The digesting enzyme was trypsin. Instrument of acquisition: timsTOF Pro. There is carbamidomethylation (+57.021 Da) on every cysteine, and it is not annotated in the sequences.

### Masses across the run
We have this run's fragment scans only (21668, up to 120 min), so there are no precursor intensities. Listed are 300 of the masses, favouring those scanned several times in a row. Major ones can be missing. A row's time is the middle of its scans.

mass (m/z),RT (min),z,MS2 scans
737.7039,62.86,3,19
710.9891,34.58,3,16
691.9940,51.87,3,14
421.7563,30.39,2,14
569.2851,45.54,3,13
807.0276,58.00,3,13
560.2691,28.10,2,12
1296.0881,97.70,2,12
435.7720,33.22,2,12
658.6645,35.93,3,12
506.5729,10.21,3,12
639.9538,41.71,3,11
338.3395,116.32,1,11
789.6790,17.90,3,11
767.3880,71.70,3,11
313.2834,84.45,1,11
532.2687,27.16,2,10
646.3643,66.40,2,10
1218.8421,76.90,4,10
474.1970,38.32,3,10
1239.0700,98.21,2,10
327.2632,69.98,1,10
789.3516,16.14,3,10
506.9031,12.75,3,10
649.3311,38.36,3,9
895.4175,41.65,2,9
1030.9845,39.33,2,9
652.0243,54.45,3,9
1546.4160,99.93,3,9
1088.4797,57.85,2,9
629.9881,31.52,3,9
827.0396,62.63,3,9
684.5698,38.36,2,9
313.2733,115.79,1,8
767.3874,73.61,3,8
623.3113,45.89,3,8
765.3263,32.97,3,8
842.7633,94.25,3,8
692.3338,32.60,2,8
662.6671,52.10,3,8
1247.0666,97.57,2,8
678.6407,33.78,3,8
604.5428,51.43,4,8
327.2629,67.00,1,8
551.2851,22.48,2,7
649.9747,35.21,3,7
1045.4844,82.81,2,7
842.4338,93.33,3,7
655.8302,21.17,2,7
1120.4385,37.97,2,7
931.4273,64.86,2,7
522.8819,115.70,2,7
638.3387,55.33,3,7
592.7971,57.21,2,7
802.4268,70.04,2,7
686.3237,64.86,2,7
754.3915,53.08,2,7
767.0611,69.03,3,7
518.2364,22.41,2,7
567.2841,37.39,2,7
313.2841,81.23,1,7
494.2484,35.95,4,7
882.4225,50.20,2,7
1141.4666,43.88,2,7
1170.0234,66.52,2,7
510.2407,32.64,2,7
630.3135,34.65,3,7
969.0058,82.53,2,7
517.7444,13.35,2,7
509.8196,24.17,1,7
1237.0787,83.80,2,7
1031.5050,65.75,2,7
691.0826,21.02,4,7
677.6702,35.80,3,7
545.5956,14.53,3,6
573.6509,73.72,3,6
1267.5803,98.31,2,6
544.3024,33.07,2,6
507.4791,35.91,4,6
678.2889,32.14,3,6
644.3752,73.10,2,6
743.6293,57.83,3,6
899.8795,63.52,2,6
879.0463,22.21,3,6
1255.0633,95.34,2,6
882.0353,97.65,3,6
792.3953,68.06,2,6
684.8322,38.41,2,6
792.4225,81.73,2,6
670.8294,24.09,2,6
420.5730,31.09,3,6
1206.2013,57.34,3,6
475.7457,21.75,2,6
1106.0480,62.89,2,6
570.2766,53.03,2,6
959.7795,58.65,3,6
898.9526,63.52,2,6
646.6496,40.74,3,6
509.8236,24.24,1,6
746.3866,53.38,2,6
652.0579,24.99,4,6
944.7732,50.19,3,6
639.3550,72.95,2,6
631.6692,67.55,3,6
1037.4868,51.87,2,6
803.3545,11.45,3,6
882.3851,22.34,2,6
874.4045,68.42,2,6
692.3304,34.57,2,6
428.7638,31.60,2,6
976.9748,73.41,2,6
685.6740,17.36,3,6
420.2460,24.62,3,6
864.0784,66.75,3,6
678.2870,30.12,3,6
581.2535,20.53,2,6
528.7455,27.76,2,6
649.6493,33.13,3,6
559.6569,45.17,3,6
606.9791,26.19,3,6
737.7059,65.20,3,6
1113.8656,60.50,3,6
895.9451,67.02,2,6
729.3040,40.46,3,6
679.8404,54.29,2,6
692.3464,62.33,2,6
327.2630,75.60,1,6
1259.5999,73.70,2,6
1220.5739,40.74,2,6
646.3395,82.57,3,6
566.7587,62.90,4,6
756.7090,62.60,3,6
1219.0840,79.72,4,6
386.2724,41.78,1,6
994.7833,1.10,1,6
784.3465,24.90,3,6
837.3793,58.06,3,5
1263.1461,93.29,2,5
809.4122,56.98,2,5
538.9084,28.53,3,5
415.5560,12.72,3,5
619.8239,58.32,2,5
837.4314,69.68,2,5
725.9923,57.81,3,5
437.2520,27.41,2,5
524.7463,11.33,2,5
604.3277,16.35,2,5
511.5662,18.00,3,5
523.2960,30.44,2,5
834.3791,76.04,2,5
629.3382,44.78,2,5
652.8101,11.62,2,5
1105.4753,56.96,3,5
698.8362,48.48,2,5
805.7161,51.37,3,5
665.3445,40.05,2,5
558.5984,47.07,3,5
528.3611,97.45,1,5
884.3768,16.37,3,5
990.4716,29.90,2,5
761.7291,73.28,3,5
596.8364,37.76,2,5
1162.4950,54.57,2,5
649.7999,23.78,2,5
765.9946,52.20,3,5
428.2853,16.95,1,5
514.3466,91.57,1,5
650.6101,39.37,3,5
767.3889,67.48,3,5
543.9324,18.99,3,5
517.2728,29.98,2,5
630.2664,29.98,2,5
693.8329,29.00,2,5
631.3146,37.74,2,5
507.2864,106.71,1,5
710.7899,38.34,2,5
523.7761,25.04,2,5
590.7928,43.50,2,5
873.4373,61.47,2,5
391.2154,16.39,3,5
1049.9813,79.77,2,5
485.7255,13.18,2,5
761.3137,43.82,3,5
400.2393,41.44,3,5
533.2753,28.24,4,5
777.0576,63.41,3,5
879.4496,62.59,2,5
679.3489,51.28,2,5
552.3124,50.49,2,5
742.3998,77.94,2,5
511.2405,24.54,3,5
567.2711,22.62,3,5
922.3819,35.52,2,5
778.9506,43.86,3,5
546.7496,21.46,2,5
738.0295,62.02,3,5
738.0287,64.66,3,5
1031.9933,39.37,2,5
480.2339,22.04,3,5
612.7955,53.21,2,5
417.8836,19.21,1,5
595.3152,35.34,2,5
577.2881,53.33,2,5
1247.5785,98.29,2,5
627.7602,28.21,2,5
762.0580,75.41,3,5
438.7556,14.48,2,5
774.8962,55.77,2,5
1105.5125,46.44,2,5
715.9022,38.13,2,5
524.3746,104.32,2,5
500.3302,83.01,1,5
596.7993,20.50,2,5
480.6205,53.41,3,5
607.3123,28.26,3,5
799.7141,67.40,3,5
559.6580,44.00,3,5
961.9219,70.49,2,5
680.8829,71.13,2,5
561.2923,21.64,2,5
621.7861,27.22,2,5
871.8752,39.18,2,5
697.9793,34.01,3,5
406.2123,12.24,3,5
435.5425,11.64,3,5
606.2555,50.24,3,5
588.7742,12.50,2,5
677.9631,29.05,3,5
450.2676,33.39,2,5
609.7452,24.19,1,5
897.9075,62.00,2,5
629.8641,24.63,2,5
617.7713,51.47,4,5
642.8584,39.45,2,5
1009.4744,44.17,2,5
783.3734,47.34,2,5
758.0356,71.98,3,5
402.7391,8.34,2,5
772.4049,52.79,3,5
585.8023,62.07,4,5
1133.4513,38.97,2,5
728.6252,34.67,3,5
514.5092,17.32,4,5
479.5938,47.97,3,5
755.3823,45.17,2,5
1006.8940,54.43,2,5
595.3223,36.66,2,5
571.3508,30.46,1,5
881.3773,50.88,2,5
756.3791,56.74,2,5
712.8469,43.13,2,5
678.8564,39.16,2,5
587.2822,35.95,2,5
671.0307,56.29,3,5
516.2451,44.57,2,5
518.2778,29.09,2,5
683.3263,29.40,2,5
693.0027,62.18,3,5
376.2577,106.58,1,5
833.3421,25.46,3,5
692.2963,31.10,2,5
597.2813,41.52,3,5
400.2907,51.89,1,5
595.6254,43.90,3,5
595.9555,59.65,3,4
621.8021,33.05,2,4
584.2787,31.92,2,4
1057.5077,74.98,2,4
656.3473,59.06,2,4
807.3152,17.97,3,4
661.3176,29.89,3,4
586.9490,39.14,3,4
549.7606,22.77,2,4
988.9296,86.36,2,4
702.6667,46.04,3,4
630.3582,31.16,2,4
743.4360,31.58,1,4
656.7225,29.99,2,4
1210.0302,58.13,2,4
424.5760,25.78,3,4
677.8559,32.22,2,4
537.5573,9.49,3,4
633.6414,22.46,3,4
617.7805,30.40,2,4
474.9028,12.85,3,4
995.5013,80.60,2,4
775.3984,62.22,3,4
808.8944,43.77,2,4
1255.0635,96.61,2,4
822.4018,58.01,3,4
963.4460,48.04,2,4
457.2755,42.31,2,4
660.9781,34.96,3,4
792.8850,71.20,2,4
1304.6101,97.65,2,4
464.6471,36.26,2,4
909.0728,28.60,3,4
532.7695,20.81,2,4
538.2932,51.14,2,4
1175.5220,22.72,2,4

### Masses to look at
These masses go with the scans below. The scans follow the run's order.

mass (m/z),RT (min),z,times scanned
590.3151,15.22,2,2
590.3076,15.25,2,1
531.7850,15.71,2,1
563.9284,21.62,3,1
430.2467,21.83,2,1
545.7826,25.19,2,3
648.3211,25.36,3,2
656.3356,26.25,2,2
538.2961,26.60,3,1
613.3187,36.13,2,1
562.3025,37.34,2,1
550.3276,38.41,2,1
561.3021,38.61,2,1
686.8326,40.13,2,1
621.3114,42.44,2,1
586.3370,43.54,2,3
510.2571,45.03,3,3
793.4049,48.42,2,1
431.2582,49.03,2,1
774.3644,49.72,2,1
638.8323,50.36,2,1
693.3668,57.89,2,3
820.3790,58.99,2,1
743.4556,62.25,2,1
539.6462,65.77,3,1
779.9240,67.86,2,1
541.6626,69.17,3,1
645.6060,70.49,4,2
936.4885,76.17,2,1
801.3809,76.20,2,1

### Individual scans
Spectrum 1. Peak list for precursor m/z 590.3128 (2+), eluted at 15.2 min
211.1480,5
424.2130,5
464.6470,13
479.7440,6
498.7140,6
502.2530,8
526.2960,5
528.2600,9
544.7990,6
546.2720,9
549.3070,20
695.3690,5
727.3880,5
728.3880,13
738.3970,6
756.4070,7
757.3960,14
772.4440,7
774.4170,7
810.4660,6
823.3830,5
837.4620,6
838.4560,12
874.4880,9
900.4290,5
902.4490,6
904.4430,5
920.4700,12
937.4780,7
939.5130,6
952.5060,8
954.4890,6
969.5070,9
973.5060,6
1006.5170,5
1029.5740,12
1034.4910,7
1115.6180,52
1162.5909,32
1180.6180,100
Sequences that fit:
* EIM(ox)RPLYNK, probability 0.65
Annotated peaks: 424.2130 (y(3)), 528.2600 (b(4)-18), 546.2720 (b(4)), 738.3970 (b(6)-18), 756.4070 (b(6)), 902.4490 (b(7)-17), 920.4700 (y(7)-17), 937.4780 (y(7))

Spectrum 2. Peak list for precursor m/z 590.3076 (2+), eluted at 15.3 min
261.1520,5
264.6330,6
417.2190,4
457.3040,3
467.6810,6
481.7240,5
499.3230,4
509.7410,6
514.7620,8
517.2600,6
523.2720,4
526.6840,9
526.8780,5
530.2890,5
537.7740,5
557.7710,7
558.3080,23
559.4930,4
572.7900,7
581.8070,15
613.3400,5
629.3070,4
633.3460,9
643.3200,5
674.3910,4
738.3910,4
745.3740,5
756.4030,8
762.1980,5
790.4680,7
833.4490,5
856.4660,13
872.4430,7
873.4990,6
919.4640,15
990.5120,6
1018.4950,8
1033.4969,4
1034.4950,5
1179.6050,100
Sequences that fit:
* EIM(ox)RPLYNK, probability 0.65
Annotated peaks: 261.1520 (y(2)), 264.6330 (b(4)-18(2+)), 517.2600 (b(8)(2+)), 558.3080 (precursor-64(2+)), 581.8070 (precursor-17(2+)), 643.3200 (b(5)), 738.3910 (b(6)-18), 756.4030 (b(6)), 790.4680 (y(6)), 919.4640 (b(7)), 1033.4969 (b(8)), 1034.4950 (b(8) isotope), 1179.6050 (precursor)

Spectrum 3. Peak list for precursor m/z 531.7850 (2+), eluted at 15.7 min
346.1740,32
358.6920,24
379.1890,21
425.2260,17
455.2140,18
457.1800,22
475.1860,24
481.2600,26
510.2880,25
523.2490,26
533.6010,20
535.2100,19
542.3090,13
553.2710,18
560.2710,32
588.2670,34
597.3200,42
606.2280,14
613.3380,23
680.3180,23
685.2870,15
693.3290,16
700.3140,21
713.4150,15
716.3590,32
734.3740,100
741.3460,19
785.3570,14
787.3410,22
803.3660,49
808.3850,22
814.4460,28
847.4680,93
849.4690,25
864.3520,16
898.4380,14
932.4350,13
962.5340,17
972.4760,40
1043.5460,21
Sequences that fit:
* TNIHSYSLK, probability 0.99
Annotated peaks: 358.6920 (y(6)-18(2+)), 481.2600 (y(8)(2+)), 510.2880 (y(4)), 553.2710 (b(5)), 597.3200 (y(5)), 716.3590 (y(6)-18), 734.3740 (y(6)), 785.3570 (b(7)-18), 803.3660 (b(7)), 847.4680 (y(7)), 898.4380 (b(8)-18)

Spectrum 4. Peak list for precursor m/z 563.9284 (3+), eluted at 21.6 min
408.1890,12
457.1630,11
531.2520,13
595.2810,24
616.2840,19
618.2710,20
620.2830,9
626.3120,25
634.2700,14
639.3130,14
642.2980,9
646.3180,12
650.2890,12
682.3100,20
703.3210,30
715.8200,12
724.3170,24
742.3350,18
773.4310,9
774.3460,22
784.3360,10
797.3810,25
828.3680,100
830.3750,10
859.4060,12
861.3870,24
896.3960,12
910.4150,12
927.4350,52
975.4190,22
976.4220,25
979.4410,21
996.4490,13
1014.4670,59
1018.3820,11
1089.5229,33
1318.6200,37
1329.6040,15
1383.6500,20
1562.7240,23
Sequences that fit:
* ELEETLNSASAHNM(ox)K, probability 0.99
Annotated peaks: 408.1890 (y(3)), 595.2810 (y(11)(2+)), 616.2840 (y(5)), 639.3130 (y(6)-64), 703.3210 (y(6)), 715.8200 (y(13)-17(2+)), 724.3170 (y(13)(2+)), 774.3460 (y(7)), 797.3810 (y(8)-64), 861.3870 (y(8)), 975.4190 (y(9)), 976.4220 (y(9) isotope), 1318.6200 (y(12)), 1383.6500 (y(13)-64)

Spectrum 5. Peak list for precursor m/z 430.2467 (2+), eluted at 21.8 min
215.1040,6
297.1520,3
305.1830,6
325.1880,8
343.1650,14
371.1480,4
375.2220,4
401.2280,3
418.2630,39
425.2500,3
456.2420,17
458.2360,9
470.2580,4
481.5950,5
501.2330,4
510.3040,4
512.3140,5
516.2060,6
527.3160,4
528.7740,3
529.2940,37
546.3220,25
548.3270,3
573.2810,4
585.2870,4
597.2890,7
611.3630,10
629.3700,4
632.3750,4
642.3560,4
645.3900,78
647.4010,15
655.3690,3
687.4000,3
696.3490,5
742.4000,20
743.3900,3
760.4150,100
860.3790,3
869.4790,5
Sequences that fit:
* VDVQITGK, probability 0.99
Annotated peaks: 215.1040 (b(2)), 305.1830 (y(3)), 418.2630 (y(4)), 456.2420 (int(DVQI)), 529.2940 (y(5)-17), 546.3220 (y(5)), 645.3900 (y(6)), 696.3490 (b(7)-17), 742.4000 (y(7)-18), 743.3900 (y(7)-17), 760.4150 (y(7))

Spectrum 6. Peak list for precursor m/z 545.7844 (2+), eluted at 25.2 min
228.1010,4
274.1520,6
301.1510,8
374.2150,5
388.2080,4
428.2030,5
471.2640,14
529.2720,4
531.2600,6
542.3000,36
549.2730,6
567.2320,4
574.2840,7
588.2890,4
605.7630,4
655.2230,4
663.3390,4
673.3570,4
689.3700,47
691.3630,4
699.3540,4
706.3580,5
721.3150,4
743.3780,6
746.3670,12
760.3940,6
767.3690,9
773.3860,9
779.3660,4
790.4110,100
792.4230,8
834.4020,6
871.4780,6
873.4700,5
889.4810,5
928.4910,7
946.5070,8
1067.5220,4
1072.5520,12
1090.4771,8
Sequences that fit:
* SGGVTFAAQPR, probability 0.99
Annotated peaks: 301.1510 (b(4)), 471.2640 (y(4)), 531.2600 (b(6)-18), 542.3000 (y(5)), 549.2730 (b(6)), 689.3700 (y(6)), 773.3860 (y(7)-17), 790.4110 (y(7)), 871.4780 (y(8)-18), 889.4810 (y(8)), 928.4910 (y(9)-18), 946.5070 (y(9))

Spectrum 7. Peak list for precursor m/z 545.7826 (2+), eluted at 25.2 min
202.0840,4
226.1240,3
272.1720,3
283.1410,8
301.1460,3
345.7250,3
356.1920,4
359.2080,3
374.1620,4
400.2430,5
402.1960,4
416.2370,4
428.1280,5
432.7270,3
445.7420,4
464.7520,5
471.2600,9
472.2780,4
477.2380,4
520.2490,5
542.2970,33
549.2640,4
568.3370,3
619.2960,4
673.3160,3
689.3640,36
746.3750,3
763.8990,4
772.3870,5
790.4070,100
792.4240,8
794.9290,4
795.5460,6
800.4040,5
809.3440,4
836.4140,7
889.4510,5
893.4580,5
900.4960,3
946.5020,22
The same precursor as scan 6 and at about the same time. The peaks in common include scan 6's b(4), b(6), y(4), y(5), y(6), y(7) and y(9).
Sequences that fit:
* SGGVTFAAQPR, probability 0.99
Annotated peaks: 202.0840 (b(3)), 272.1720 (y(2)), 283.1410 (b(4)-18), 301.1460 (b(4)), 402.1960 (b(5)), 464.7520 (y(9)-18(2+)), 471.2600 (y(4)), 542.2970 (y(5)), 549.2640 (b(6)), 673.3160 (b(8)-18), 689.3640 (y(6)), 772.3870 (y(7)-18), 790.4070 (y(7)), 946.5020 (y(9))

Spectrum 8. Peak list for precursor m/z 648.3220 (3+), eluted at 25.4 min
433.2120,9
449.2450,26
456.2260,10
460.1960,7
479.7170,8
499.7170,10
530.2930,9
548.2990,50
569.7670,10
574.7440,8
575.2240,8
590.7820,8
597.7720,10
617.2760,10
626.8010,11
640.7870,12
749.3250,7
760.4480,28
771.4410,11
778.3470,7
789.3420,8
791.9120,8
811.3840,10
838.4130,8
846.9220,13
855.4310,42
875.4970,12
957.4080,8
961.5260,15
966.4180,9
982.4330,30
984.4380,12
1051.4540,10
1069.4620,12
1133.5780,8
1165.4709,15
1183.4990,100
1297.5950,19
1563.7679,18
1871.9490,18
Sequences that fit: unidentified

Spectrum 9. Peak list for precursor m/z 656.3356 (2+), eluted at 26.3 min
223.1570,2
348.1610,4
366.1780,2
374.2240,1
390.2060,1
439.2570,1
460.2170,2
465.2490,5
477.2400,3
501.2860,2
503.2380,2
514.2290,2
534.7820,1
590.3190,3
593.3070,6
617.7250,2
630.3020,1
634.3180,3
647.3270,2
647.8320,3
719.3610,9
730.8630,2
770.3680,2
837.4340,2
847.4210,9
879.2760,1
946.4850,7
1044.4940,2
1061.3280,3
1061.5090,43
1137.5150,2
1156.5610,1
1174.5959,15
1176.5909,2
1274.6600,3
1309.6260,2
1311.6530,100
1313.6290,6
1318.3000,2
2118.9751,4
Sequences that fit:
* HIDVQEISNTR, probability 0.99
Annotated peaks: 223.1570 (a(2)), 348.1610 (b(3)-18), 366.1780 (b(3)), 390.2060 (y(3)), 460.2170 (y(4)-17), 465.2490 (b(4)), 477.2400 (y(4)), 590.3190 (y(5)), 593.3070 (b(5)), 647.3270 (precursor-18(2+)), 719.3610 (y(6)), 847.4210 (y(7)), 946.4850 (y(8)), 1044.4940 (y(9)-17), 1061.5090 (y(9)), 1174.5959 (y(10)), 1311.6530 (precursor)

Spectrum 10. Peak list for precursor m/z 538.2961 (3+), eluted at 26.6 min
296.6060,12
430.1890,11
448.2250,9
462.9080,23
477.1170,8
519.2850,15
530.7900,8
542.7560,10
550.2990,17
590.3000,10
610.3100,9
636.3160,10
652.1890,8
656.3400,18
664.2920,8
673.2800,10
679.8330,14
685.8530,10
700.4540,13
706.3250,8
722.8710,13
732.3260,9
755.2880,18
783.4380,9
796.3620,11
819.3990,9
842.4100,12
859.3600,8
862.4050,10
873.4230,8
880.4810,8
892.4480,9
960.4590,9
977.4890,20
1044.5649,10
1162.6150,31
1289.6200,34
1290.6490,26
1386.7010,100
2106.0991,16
Sequences that fit:
* LIPAGTGLAYHSERK, probability 0.90
Annotated peaks: 462.9080 (y(13)(3+)), 519.2850 (y(4)), 636.3160 (y(12)-18(2+)), 656.3400 (y(5)), 819.3990 (y(6)), 873.4230 (y(7)-17), 1386.7010 (y(13))

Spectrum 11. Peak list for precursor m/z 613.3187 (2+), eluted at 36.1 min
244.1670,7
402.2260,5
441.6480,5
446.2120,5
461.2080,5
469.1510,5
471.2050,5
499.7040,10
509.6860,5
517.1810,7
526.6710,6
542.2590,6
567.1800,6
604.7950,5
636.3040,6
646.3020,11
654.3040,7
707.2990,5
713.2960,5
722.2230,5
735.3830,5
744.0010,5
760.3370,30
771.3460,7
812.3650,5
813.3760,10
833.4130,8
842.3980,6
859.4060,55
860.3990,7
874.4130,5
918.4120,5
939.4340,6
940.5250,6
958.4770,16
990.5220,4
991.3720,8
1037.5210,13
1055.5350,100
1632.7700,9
Sequences that fit:
* GLPVVNEDGTPK, probability 0.99
Annotated peaks: 244.1670 (y(2)), 402.2260 (y(4)), 646.3020 (y(6)), 654.3040 (int(PVVNED)), 760.3370 (y(7)), 842.3980 (y(8)-17), 859.4060 (y(8)), 958.4770 (y(9)), 1037.5210 (y(10)-18), 1055.5350 (y(10))

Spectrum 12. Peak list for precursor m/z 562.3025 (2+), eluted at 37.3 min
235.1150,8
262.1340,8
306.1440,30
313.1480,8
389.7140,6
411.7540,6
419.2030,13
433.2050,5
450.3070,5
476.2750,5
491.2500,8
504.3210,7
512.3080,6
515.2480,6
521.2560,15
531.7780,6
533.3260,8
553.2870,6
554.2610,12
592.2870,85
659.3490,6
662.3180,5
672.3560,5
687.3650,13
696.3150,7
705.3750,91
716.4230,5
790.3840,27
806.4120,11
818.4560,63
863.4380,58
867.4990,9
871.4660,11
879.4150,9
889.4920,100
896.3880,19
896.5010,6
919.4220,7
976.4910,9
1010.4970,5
Sequences that fit:
* AYALLATSADK, probability 0.99
Annotated peaks: 262.1340 (y(2)), 306.1440 (b(3)), 521.2560 (y(5)), 553.2870 (precursor-18(2+)), 592.2870 (y(6)), 687.3650 (y(7)-18), 705.3750 (y(7)), 818.4560 (y(8)), 889.4920 (y(9))

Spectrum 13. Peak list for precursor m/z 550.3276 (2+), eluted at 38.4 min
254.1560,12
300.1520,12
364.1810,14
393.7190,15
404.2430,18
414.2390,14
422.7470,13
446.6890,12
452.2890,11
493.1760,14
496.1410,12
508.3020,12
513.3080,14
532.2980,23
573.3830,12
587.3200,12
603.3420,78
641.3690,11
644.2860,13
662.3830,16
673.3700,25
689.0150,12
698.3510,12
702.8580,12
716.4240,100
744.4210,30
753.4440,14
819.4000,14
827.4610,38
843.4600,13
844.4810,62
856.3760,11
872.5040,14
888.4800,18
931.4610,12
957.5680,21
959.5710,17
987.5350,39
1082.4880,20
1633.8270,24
Sequences that fit:
* AALQLAQSGLK, probability 0.95
Annotated peaks: 404.2430 (y(4)), 422.7470 (y(8)(2+)), 532.2980 (y(5)), 603.3420 (y(6)), 716.4240 (y(7)), 827.4610 (y(8)-17), 844.4810 (y(8)), 957.5680 (y(9))

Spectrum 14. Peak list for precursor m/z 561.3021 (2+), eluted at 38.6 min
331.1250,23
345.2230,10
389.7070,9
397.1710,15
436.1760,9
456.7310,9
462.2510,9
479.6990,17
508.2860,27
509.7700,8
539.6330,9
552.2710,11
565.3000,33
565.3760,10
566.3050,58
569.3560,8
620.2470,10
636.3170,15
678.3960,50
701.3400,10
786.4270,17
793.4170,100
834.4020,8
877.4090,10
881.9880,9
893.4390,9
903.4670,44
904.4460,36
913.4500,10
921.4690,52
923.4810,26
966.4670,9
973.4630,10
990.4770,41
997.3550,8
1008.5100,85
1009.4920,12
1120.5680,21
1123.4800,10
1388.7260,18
Sequences that fit:
* LSQDIGYGIR, probability 0.99
Annotated peaks: 331.1250 (int(SQD)), 345.2230 (y(3)), 508.2860 (y(4)), 565.3000 (y(5)), 678.3960 (y(6)), 793.4170 (y(7)), 834.4020 (b(8)), 903.4670 (y(8)-18), 904.4460 (y(8)-17), 921.4690 (y(8)), 1008.5100 (y(9))

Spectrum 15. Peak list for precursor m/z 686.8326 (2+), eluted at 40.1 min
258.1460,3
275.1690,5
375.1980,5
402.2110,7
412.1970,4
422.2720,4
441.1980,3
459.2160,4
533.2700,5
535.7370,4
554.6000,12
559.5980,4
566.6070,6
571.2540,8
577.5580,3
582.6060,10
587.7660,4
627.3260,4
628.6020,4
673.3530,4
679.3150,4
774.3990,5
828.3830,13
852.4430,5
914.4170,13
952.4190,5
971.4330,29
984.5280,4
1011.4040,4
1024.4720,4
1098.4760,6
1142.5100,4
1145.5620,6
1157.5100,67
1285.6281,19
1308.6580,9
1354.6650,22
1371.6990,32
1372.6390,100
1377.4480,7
Sequences that fit:
* SKWGSFEEFQK, probability 0.99
Annotated peaks: 258.1460 (y(2)-17), 275.1690 (y(2)), 402.2110 (b(3)), 533.2700 (y(4)-18), 914.4170 (y(7)), 971.4330 (y(8)), 1098.4760 (b(9)), 1157.5100 (y(9)), 1285.6281 (y(10)), 1372.6390 (precursor)

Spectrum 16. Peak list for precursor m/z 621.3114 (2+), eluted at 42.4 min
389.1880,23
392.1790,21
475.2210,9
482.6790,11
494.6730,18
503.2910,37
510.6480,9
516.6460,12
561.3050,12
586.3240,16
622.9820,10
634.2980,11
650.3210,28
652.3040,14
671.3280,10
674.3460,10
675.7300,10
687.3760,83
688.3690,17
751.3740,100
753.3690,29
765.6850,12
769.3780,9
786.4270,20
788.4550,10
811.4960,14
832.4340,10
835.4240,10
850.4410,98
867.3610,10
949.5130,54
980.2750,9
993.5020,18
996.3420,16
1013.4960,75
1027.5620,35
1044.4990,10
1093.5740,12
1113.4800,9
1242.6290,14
Sequences that fit:
* DIYVTM(ox)GGLTR, probability 0.99
Annotated peaks: 392.1790 (b(3)), 503.2910 (y(5)), 586.3240 (y(6)-64), 650.3210 (y(6)), 687.3760 (y(7)-64), 751.3740 (y(7)), 832.4340 (y(8)-18), 850.4410 (y(8)), 1013.4960 (y(9))

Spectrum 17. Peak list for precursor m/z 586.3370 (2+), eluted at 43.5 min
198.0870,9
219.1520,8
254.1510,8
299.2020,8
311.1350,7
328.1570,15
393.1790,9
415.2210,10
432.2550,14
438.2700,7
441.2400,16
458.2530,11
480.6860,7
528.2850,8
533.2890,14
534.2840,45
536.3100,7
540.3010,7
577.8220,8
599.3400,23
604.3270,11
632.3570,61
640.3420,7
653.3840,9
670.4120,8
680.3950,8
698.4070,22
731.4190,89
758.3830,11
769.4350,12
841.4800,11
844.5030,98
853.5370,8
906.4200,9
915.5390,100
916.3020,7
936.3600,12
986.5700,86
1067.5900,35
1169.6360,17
Sequences that fit: no peptide assigned

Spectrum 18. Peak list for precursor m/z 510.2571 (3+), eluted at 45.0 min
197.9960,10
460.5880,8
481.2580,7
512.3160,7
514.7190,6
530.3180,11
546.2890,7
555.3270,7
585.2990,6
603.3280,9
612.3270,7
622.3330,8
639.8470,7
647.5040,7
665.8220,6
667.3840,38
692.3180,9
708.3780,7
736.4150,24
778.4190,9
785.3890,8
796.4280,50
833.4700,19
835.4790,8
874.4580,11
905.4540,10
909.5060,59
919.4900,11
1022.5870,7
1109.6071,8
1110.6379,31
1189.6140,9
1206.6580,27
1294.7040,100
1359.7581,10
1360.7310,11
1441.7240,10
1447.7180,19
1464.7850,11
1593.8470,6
Sequences that fit:
* SM(ox)ANSLIEHELIR, probability 0.99
Annotated peaks: 512.3160 (y(4)-18), 530.3180 (y(4)), 555.3270 (y(9)(2+)), 603.3280 (y(10)-18(2+)), 612.3270 (y(10)(2+)), 667.3840 (y(5)), 778.4190 (y(6)-18), 796.4280 (y(6)), 909.5060 (y(7)), 1022.5870 (y(8)), 1109.6071 (y(9)), 1206.6580 (y(10)-17), 1294.7040 (y(11)), 1441.7240 (y(12))

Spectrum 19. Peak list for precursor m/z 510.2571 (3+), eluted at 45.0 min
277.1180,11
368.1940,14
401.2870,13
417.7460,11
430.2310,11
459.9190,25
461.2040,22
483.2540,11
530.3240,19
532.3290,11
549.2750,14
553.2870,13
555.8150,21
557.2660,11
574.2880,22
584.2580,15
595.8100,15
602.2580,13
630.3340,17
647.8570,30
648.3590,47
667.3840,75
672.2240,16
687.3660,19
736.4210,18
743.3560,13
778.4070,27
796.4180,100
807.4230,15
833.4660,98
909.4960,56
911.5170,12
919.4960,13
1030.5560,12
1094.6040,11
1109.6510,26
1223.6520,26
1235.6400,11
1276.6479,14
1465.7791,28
Same precursor as scan 18 and at about the same time. The peaks in common include that scan's y(4), y(5), y(6) and y(7).
Sequences that fit:
* SM(ox)ANSLIEHELIR, probability 0.99
Annotated peaks: 401.2870 (y(3)), 530.3240 (y(4)), 602.2580 (b(6)-18), 647.8570 (y(11)(2+)), 667.3840 (y(5)), 778.4070 (y(6)-18), 796.4180 (y(6)), 909.4960 (y(7)), 1109.6510 (y(9)), 1223.6520 (y(10))

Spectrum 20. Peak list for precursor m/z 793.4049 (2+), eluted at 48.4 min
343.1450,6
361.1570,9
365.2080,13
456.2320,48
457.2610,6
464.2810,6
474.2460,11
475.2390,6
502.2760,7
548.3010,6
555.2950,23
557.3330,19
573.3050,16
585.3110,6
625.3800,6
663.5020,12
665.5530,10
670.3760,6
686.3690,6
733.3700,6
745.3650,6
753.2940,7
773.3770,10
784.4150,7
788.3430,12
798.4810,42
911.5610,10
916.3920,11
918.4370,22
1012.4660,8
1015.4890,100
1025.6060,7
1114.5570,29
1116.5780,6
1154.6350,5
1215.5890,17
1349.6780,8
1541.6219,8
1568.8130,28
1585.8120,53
Sequences that fit:
* ASGTDENIQLTPAIR, probability 0.90
Annotated peaks: 557.3330 (y(5)), 784.4150 (precursor-18(2+)), 788.3430 (b(8)), 798.4810 (y(7)), 911.5610 (y(8)), 916.3920 (b(9)), 1012.4660 (b(10)-17), 1025.6060 (y(9)), 1154.6350 (y(10)), 1585.8120 (precursor)
Likely also present: VICTVPGEFPGAGQR [z=2] - 573.3050 (b(5)), 918.4370 (y(9)), 1015.4890 (y(10)), 1114.5570 (y(11))

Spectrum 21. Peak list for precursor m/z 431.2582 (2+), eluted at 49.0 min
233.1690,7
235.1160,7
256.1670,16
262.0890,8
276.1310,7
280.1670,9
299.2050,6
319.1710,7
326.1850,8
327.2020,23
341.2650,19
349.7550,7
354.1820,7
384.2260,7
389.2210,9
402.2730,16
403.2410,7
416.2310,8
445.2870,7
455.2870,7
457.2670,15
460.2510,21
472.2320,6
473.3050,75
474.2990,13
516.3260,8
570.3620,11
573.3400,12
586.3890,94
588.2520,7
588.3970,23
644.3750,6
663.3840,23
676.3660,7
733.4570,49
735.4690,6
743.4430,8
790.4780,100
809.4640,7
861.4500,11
Sequences that fit:
* AGFLAAIAK, probability 0.99
Annotated peaks: 276.1310 (b(3)), 327.2020 (int(AAIA)), 389.2210 (b(4)), 402.2730 (y(4)), 460.2510 (b(5)), 473.3050 (y(5)), 586.3890 (y(6)), 644.3750 (b(7)), 733.4570 (y(7)), 790.4780 (y(8))

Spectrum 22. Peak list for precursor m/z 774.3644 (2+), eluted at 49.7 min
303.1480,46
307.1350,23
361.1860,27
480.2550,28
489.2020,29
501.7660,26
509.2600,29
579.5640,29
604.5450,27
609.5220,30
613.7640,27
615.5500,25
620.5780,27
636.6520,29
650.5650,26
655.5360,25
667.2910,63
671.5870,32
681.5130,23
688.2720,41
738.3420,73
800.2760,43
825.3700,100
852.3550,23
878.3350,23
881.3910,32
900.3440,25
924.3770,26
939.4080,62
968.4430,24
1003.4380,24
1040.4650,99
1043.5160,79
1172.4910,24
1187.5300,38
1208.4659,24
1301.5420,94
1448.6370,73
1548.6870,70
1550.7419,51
Sequences that fit:
* VFGGFTNSASFNGDK, probability 0.99
Annotated peaks: 361.1860 (b(4)), 738.3420 (y(7)), 825.3700 (y(8)), 939.4080 (y(9)), 968.4430 (b(10)), 1040.4650 (y(10)), 1187.5300 (y(11)), 1448.6370 (y(14))

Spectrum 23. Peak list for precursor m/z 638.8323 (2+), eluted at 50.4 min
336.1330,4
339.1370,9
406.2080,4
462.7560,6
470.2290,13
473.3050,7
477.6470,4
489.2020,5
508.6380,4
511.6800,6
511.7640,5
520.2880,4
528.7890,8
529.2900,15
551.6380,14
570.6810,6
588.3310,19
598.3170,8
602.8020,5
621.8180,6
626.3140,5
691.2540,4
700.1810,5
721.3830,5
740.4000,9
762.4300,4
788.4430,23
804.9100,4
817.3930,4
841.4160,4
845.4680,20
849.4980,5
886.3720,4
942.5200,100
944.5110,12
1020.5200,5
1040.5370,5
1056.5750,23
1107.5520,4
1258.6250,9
Sequences that fit:
* GYNPGSIDGVLGK, probability 0.99
Annotated peaks: 462.7560 (y(10)-18(2+)), 473.3050 (y(5)), 489.2020 (b(5)), 528.7890 (y(11)(2+)), 588.3310 (y(6)), 788.4430 (y(8)), 845.4680 (y(9)), 942.5200 (y(10)), 1056.5750 (y(11))

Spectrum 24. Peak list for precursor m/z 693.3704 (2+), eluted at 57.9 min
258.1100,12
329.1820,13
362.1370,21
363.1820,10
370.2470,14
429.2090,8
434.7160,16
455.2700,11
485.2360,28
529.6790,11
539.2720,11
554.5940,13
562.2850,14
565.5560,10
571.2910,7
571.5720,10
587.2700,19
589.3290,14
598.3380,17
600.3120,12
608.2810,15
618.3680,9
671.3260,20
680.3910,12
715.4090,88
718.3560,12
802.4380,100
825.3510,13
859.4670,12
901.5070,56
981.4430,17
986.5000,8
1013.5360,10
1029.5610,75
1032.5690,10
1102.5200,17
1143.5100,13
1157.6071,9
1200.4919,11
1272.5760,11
Sequences that fit:
* GEAVQVSPPFLGGK, probability 0.90
Annotated peaks: 258.1100 (b(3)), 429.2090 (int(SPPF)), 485.2360 (b(5)), 618.3680 (y(6)), 671.3260 (b(7)), 715.4090 (y(7)), 802.4380 (y(8)), 901.5070 (y(9)), 1029.5610 (y(10))

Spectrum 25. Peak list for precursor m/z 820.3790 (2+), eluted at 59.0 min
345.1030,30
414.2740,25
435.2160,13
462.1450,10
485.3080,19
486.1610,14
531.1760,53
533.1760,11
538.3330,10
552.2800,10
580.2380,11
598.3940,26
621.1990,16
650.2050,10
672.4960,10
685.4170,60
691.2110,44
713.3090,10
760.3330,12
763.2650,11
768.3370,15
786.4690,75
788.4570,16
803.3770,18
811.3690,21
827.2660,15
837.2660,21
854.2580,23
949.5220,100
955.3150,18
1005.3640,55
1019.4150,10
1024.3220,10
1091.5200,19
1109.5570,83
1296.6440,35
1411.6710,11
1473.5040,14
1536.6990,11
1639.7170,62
Sequences that fit:
* NDDWCYTSIAPVAK, probability 0.99
Annotated peaks: 345.1030 (b(3)), 414.2740 (y(4)), 462.1450 (int(DWC)), 485.3080 (y(5)), 531.1760 (b(4)), 598.3940 (y(6)), 685.4170 (y(7)), 691.2110 (b(5)), 786.4690 (y(8)), 811.3690 (precursor-18(2+)), 837.2660 (b(6)-17), 949.5220 (y(9)), 955.3150 (b(7)), 1109.5570 (y(10))

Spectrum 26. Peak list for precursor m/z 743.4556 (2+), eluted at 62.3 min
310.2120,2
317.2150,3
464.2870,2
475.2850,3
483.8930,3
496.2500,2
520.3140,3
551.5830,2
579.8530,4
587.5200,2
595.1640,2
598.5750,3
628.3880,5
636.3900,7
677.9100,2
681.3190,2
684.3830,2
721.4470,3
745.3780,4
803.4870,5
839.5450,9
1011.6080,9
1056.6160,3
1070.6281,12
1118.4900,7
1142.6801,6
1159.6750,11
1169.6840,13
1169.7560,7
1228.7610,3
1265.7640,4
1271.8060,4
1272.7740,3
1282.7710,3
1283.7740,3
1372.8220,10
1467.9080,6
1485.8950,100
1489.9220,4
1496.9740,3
Sequences that fit:
* ITIFTARPGIVIGK, probability 0.99
Annotated peaks: 310.2120 (b(3)-18), 317.2150 (y(3)), 475.2850 (b(4)), 579.8530 (y(11)(2+)), 636.3900 (y(12)(2+)), 677.9100 (y(13)-18(2+)), 803.4870 (b(7)), 839.5450 (y(8)), 1011.6080 (y(10)), 1070.6281 (b(10)), 1169.6840 (b(11)), 1265.7640 (b(12)-17), 1271.8060 (y(12)), 1282.7710 (b(12)), 1283.7740 (b(12) isotope), 1372.8220 (y(13)), 1485.8950 (precursor)

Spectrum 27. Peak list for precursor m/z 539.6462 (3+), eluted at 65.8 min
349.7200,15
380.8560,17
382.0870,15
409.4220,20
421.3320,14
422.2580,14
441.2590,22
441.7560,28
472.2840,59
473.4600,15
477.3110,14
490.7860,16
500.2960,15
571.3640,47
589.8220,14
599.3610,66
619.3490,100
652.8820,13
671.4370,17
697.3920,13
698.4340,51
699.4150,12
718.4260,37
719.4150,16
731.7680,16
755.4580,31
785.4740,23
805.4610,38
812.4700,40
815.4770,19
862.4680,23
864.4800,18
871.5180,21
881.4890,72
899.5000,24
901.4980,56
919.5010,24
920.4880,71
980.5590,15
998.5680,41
Sequences that fit:
* VRPFVVGGSVFPISR, probability 0.75
Annotated peaks: 349.7200 (b(6)(2+)), 441.2590 (b(9)-18(2+)), 472.2840 (y(4)), 490.7860 (b(10)-18(2+)), 500.2960 (b(4)), 571.3640 (a(5)), 599.3610 (b(5)), 619.3490 (y(5)), 698.4340 (b(6)), 718.4260 (y(6)), 755.4580 (b(7)), 805.4610 (y(7)), 812.4700 (b(8)), 862.4680 (y(8)), 881.4890 (b(9)-18), 899.5000 (b(9)), 901.4980 (y(9)-18), 919.5010 (y(9)), 980.5590 (b(10)-18), 998.5680 (b(10))

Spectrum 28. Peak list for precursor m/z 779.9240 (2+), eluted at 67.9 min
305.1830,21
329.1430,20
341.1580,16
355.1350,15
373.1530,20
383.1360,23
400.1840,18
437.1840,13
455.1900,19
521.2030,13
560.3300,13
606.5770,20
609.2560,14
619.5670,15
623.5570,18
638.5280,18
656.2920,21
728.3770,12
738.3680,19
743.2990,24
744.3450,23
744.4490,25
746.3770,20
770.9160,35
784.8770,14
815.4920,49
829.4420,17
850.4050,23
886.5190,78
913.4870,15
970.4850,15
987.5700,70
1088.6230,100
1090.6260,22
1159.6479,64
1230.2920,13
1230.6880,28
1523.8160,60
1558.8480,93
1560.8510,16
Sequences that fit:
* VNDAATTAAAIIAASAK, probability 0.99
Annotated peaks: 305.1830 (y(3)), 329.1430 (b(3)), 400.1840 (b(4)), 560.3300 (y(6)), 656.2920 (b(7)-17), 744.3450 (b(8)), 744.4490 (y(8)), 770.9160 (precursor-18(2+)), 815.4920 (y(9)), 886.5190 (y(10)), 987.5700 (y(11)), 1088.6230 (y(12)), 1159.6479 (y(13)), 1230.6880 (y(14))

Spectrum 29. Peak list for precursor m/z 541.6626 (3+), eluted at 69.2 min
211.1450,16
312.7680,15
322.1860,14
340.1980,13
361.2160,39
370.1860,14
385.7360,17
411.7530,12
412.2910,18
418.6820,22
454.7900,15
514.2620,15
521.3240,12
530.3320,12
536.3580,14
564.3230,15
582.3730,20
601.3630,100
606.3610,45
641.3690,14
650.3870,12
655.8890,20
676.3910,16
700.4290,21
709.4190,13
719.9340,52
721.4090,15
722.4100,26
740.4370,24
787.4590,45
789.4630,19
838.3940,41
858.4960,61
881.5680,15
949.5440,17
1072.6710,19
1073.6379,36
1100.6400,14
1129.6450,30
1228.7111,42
Sequences that fit:
* AIPLVGTIASVATGKPK, probability 0.99
Annotated peaks: 530.3320 (y(5)), 601.3630 (y(6)), 700.4290 (y(7)), 719.9340 (y(15)(2+)), 787.4590 (y(8)), 858.4960 (y(9)), 1129.6450 (y(12)), 1228.7111 (y(13))

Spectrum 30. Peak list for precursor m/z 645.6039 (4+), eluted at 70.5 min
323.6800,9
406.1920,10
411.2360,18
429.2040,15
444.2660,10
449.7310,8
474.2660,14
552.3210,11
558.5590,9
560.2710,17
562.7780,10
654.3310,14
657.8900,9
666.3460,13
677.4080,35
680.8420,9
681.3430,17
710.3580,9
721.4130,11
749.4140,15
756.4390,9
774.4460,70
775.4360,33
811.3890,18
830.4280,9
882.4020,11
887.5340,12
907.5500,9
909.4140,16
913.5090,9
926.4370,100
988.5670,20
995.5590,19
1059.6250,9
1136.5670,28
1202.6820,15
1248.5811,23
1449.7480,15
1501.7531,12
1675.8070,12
Sequences that fit:
* TGRNPQTGNPIEIAAATLPTFKPGK, probability 0.90
Annotated peaks: 444.2660 (y(8)(2+)), 474.2660 (int(PTFK)), 560.2710 (b(11)-17(2+)), 654.3310 (b(6)), 657.8900 (y(13)(2+)), 677.4080 (y(6)), 680.8420 (b(13)-18(2+)), 681.3430 (b(13)-17(2+)), 756.4390 (y(7)-18), 774.4460 (y(7)), 887.5340 (y(8)), 909.4140 (b(9)-17), 926.4370 (b(9)), 988.5670 (y(9)), 1059.6250 (y(10)), 1136.5670 (b(11)), 1248.5811 (b(12)-17), 1449.7480 (b(14)), 1675.8070 (b(17)-17)

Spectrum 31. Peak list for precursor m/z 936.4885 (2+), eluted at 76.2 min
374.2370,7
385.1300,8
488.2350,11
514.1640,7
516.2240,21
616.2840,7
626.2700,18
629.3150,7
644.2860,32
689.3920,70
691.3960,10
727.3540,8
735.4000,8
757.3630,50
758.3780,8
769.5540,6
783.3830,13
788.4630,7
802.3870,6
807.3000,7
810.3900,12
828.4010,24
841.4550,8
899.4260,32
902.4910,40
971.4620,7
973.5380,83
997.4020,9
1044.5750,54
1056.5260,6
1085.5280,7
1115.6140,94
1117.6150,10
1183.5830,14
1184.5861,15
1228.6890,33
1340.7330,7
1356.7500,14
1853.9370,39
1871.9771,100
Sequences that fit:
* TGDEIQIAAANVPAFVAGK, probability 0.90
Annotated peaks: 374.2370 (y(4)), 385.1300 (b(4)-18), 516.2240 (b(5)), 616.2840 (a(6)), 626.2700 (b(6)-18), 644.2860 (b(6)), 689.3920 (y(7)), 757.3630 (b(7)), 788.4630 (y(8)), 810.3900 (b(8)-18), 828.4010 (b(8)), 902.4910 (y(9)), 973.5380 (y(10)), 1044.5750 (y(11)), 1115.6140 (y(12)), 1183.5830 (b(12)), 1184.5861 (b(12) isotope), 1228.6890 (y(13)), 1356.7500 (y(14)), 1871.9771 (precursor)

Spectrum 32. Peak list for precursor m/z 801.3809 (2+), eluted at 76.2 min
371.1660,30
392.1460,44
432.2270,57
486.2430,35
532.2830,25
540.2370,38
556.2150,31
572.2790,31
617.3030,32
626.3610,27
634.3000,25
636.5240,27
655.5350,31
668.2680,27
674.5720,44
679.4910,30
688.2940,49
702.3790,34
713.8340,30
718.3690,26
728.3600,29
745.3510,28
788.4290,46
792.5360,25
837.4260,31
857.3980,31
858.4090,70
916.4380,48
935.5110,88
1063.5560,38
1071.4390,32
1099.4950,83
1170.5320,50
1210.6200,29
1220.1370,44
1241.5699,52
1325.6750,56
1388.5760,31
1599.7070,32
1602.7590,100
Sequences that fit:
* FEDFQFEQSLLAK, probability 0.90
Annotated peaks: 392.1460 (b(3)), 532.2830 (y(9)(2+)), 935.5110 (y(8)), 1071.4390 (b(8)), 1325.6750 (y(11))

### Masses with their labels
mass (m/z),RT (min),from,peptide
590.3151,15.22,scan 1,EIM(ox)RPLYNK (uncertain)
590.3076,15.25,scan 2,EIM(ox)RPLYNK (uncertain)
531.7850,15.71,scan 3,TNIHSYSLK
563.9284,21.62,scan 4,ELEETLNSASAHNM(ox)K
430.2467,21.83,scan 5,VDVQITGK
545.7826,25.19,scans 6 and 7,SGGVTFAAQPR
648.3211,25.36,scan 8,no label
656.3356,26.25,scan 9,HIDVQEISNTR
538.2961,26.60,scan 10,LIPAGTGLAYHSERK
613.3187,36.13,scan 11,GLPVVNEDGTPK
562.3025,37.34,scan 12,AYALLATSADK
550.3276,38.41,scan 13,AALQLAQSGLK
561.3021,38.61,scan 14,LSQDIGYGIR
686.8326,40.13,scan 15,SKWGSFEEFQK
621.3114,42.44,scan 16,DIYVTM(ox)GGLTR
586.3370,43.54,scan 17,no label
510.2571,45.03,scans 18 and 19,SM(ox)ANSLIEHELIR
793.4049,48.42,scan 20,ASGTDENIQLTPAIR
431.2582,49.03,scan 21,AGFLAAIAK
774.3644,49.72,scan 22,VFGGFTNSASFNGDK
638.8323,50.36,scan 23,GYNPGSIDGVLGK
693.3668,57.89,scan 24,GEAVQVSPPFLGGK
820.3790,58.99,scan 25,NDDWCYTSIAPVAK
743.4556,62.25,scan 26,ITIFTARPGIVIGK
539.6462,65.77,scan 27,VRPFVVGGSVFPISR (uncertain)
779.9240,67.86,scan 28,VNDAATTAAAIIAASAK
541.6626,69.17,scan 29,AIPLVGTIASVATGKPK
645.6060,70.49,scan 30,TGRNPQTGNPIEIAAATLPTFKPGK
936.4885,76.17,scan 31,TGDEIQIAAANVPAFVAGK
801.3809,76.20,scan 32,FEDFQFEQSLLAK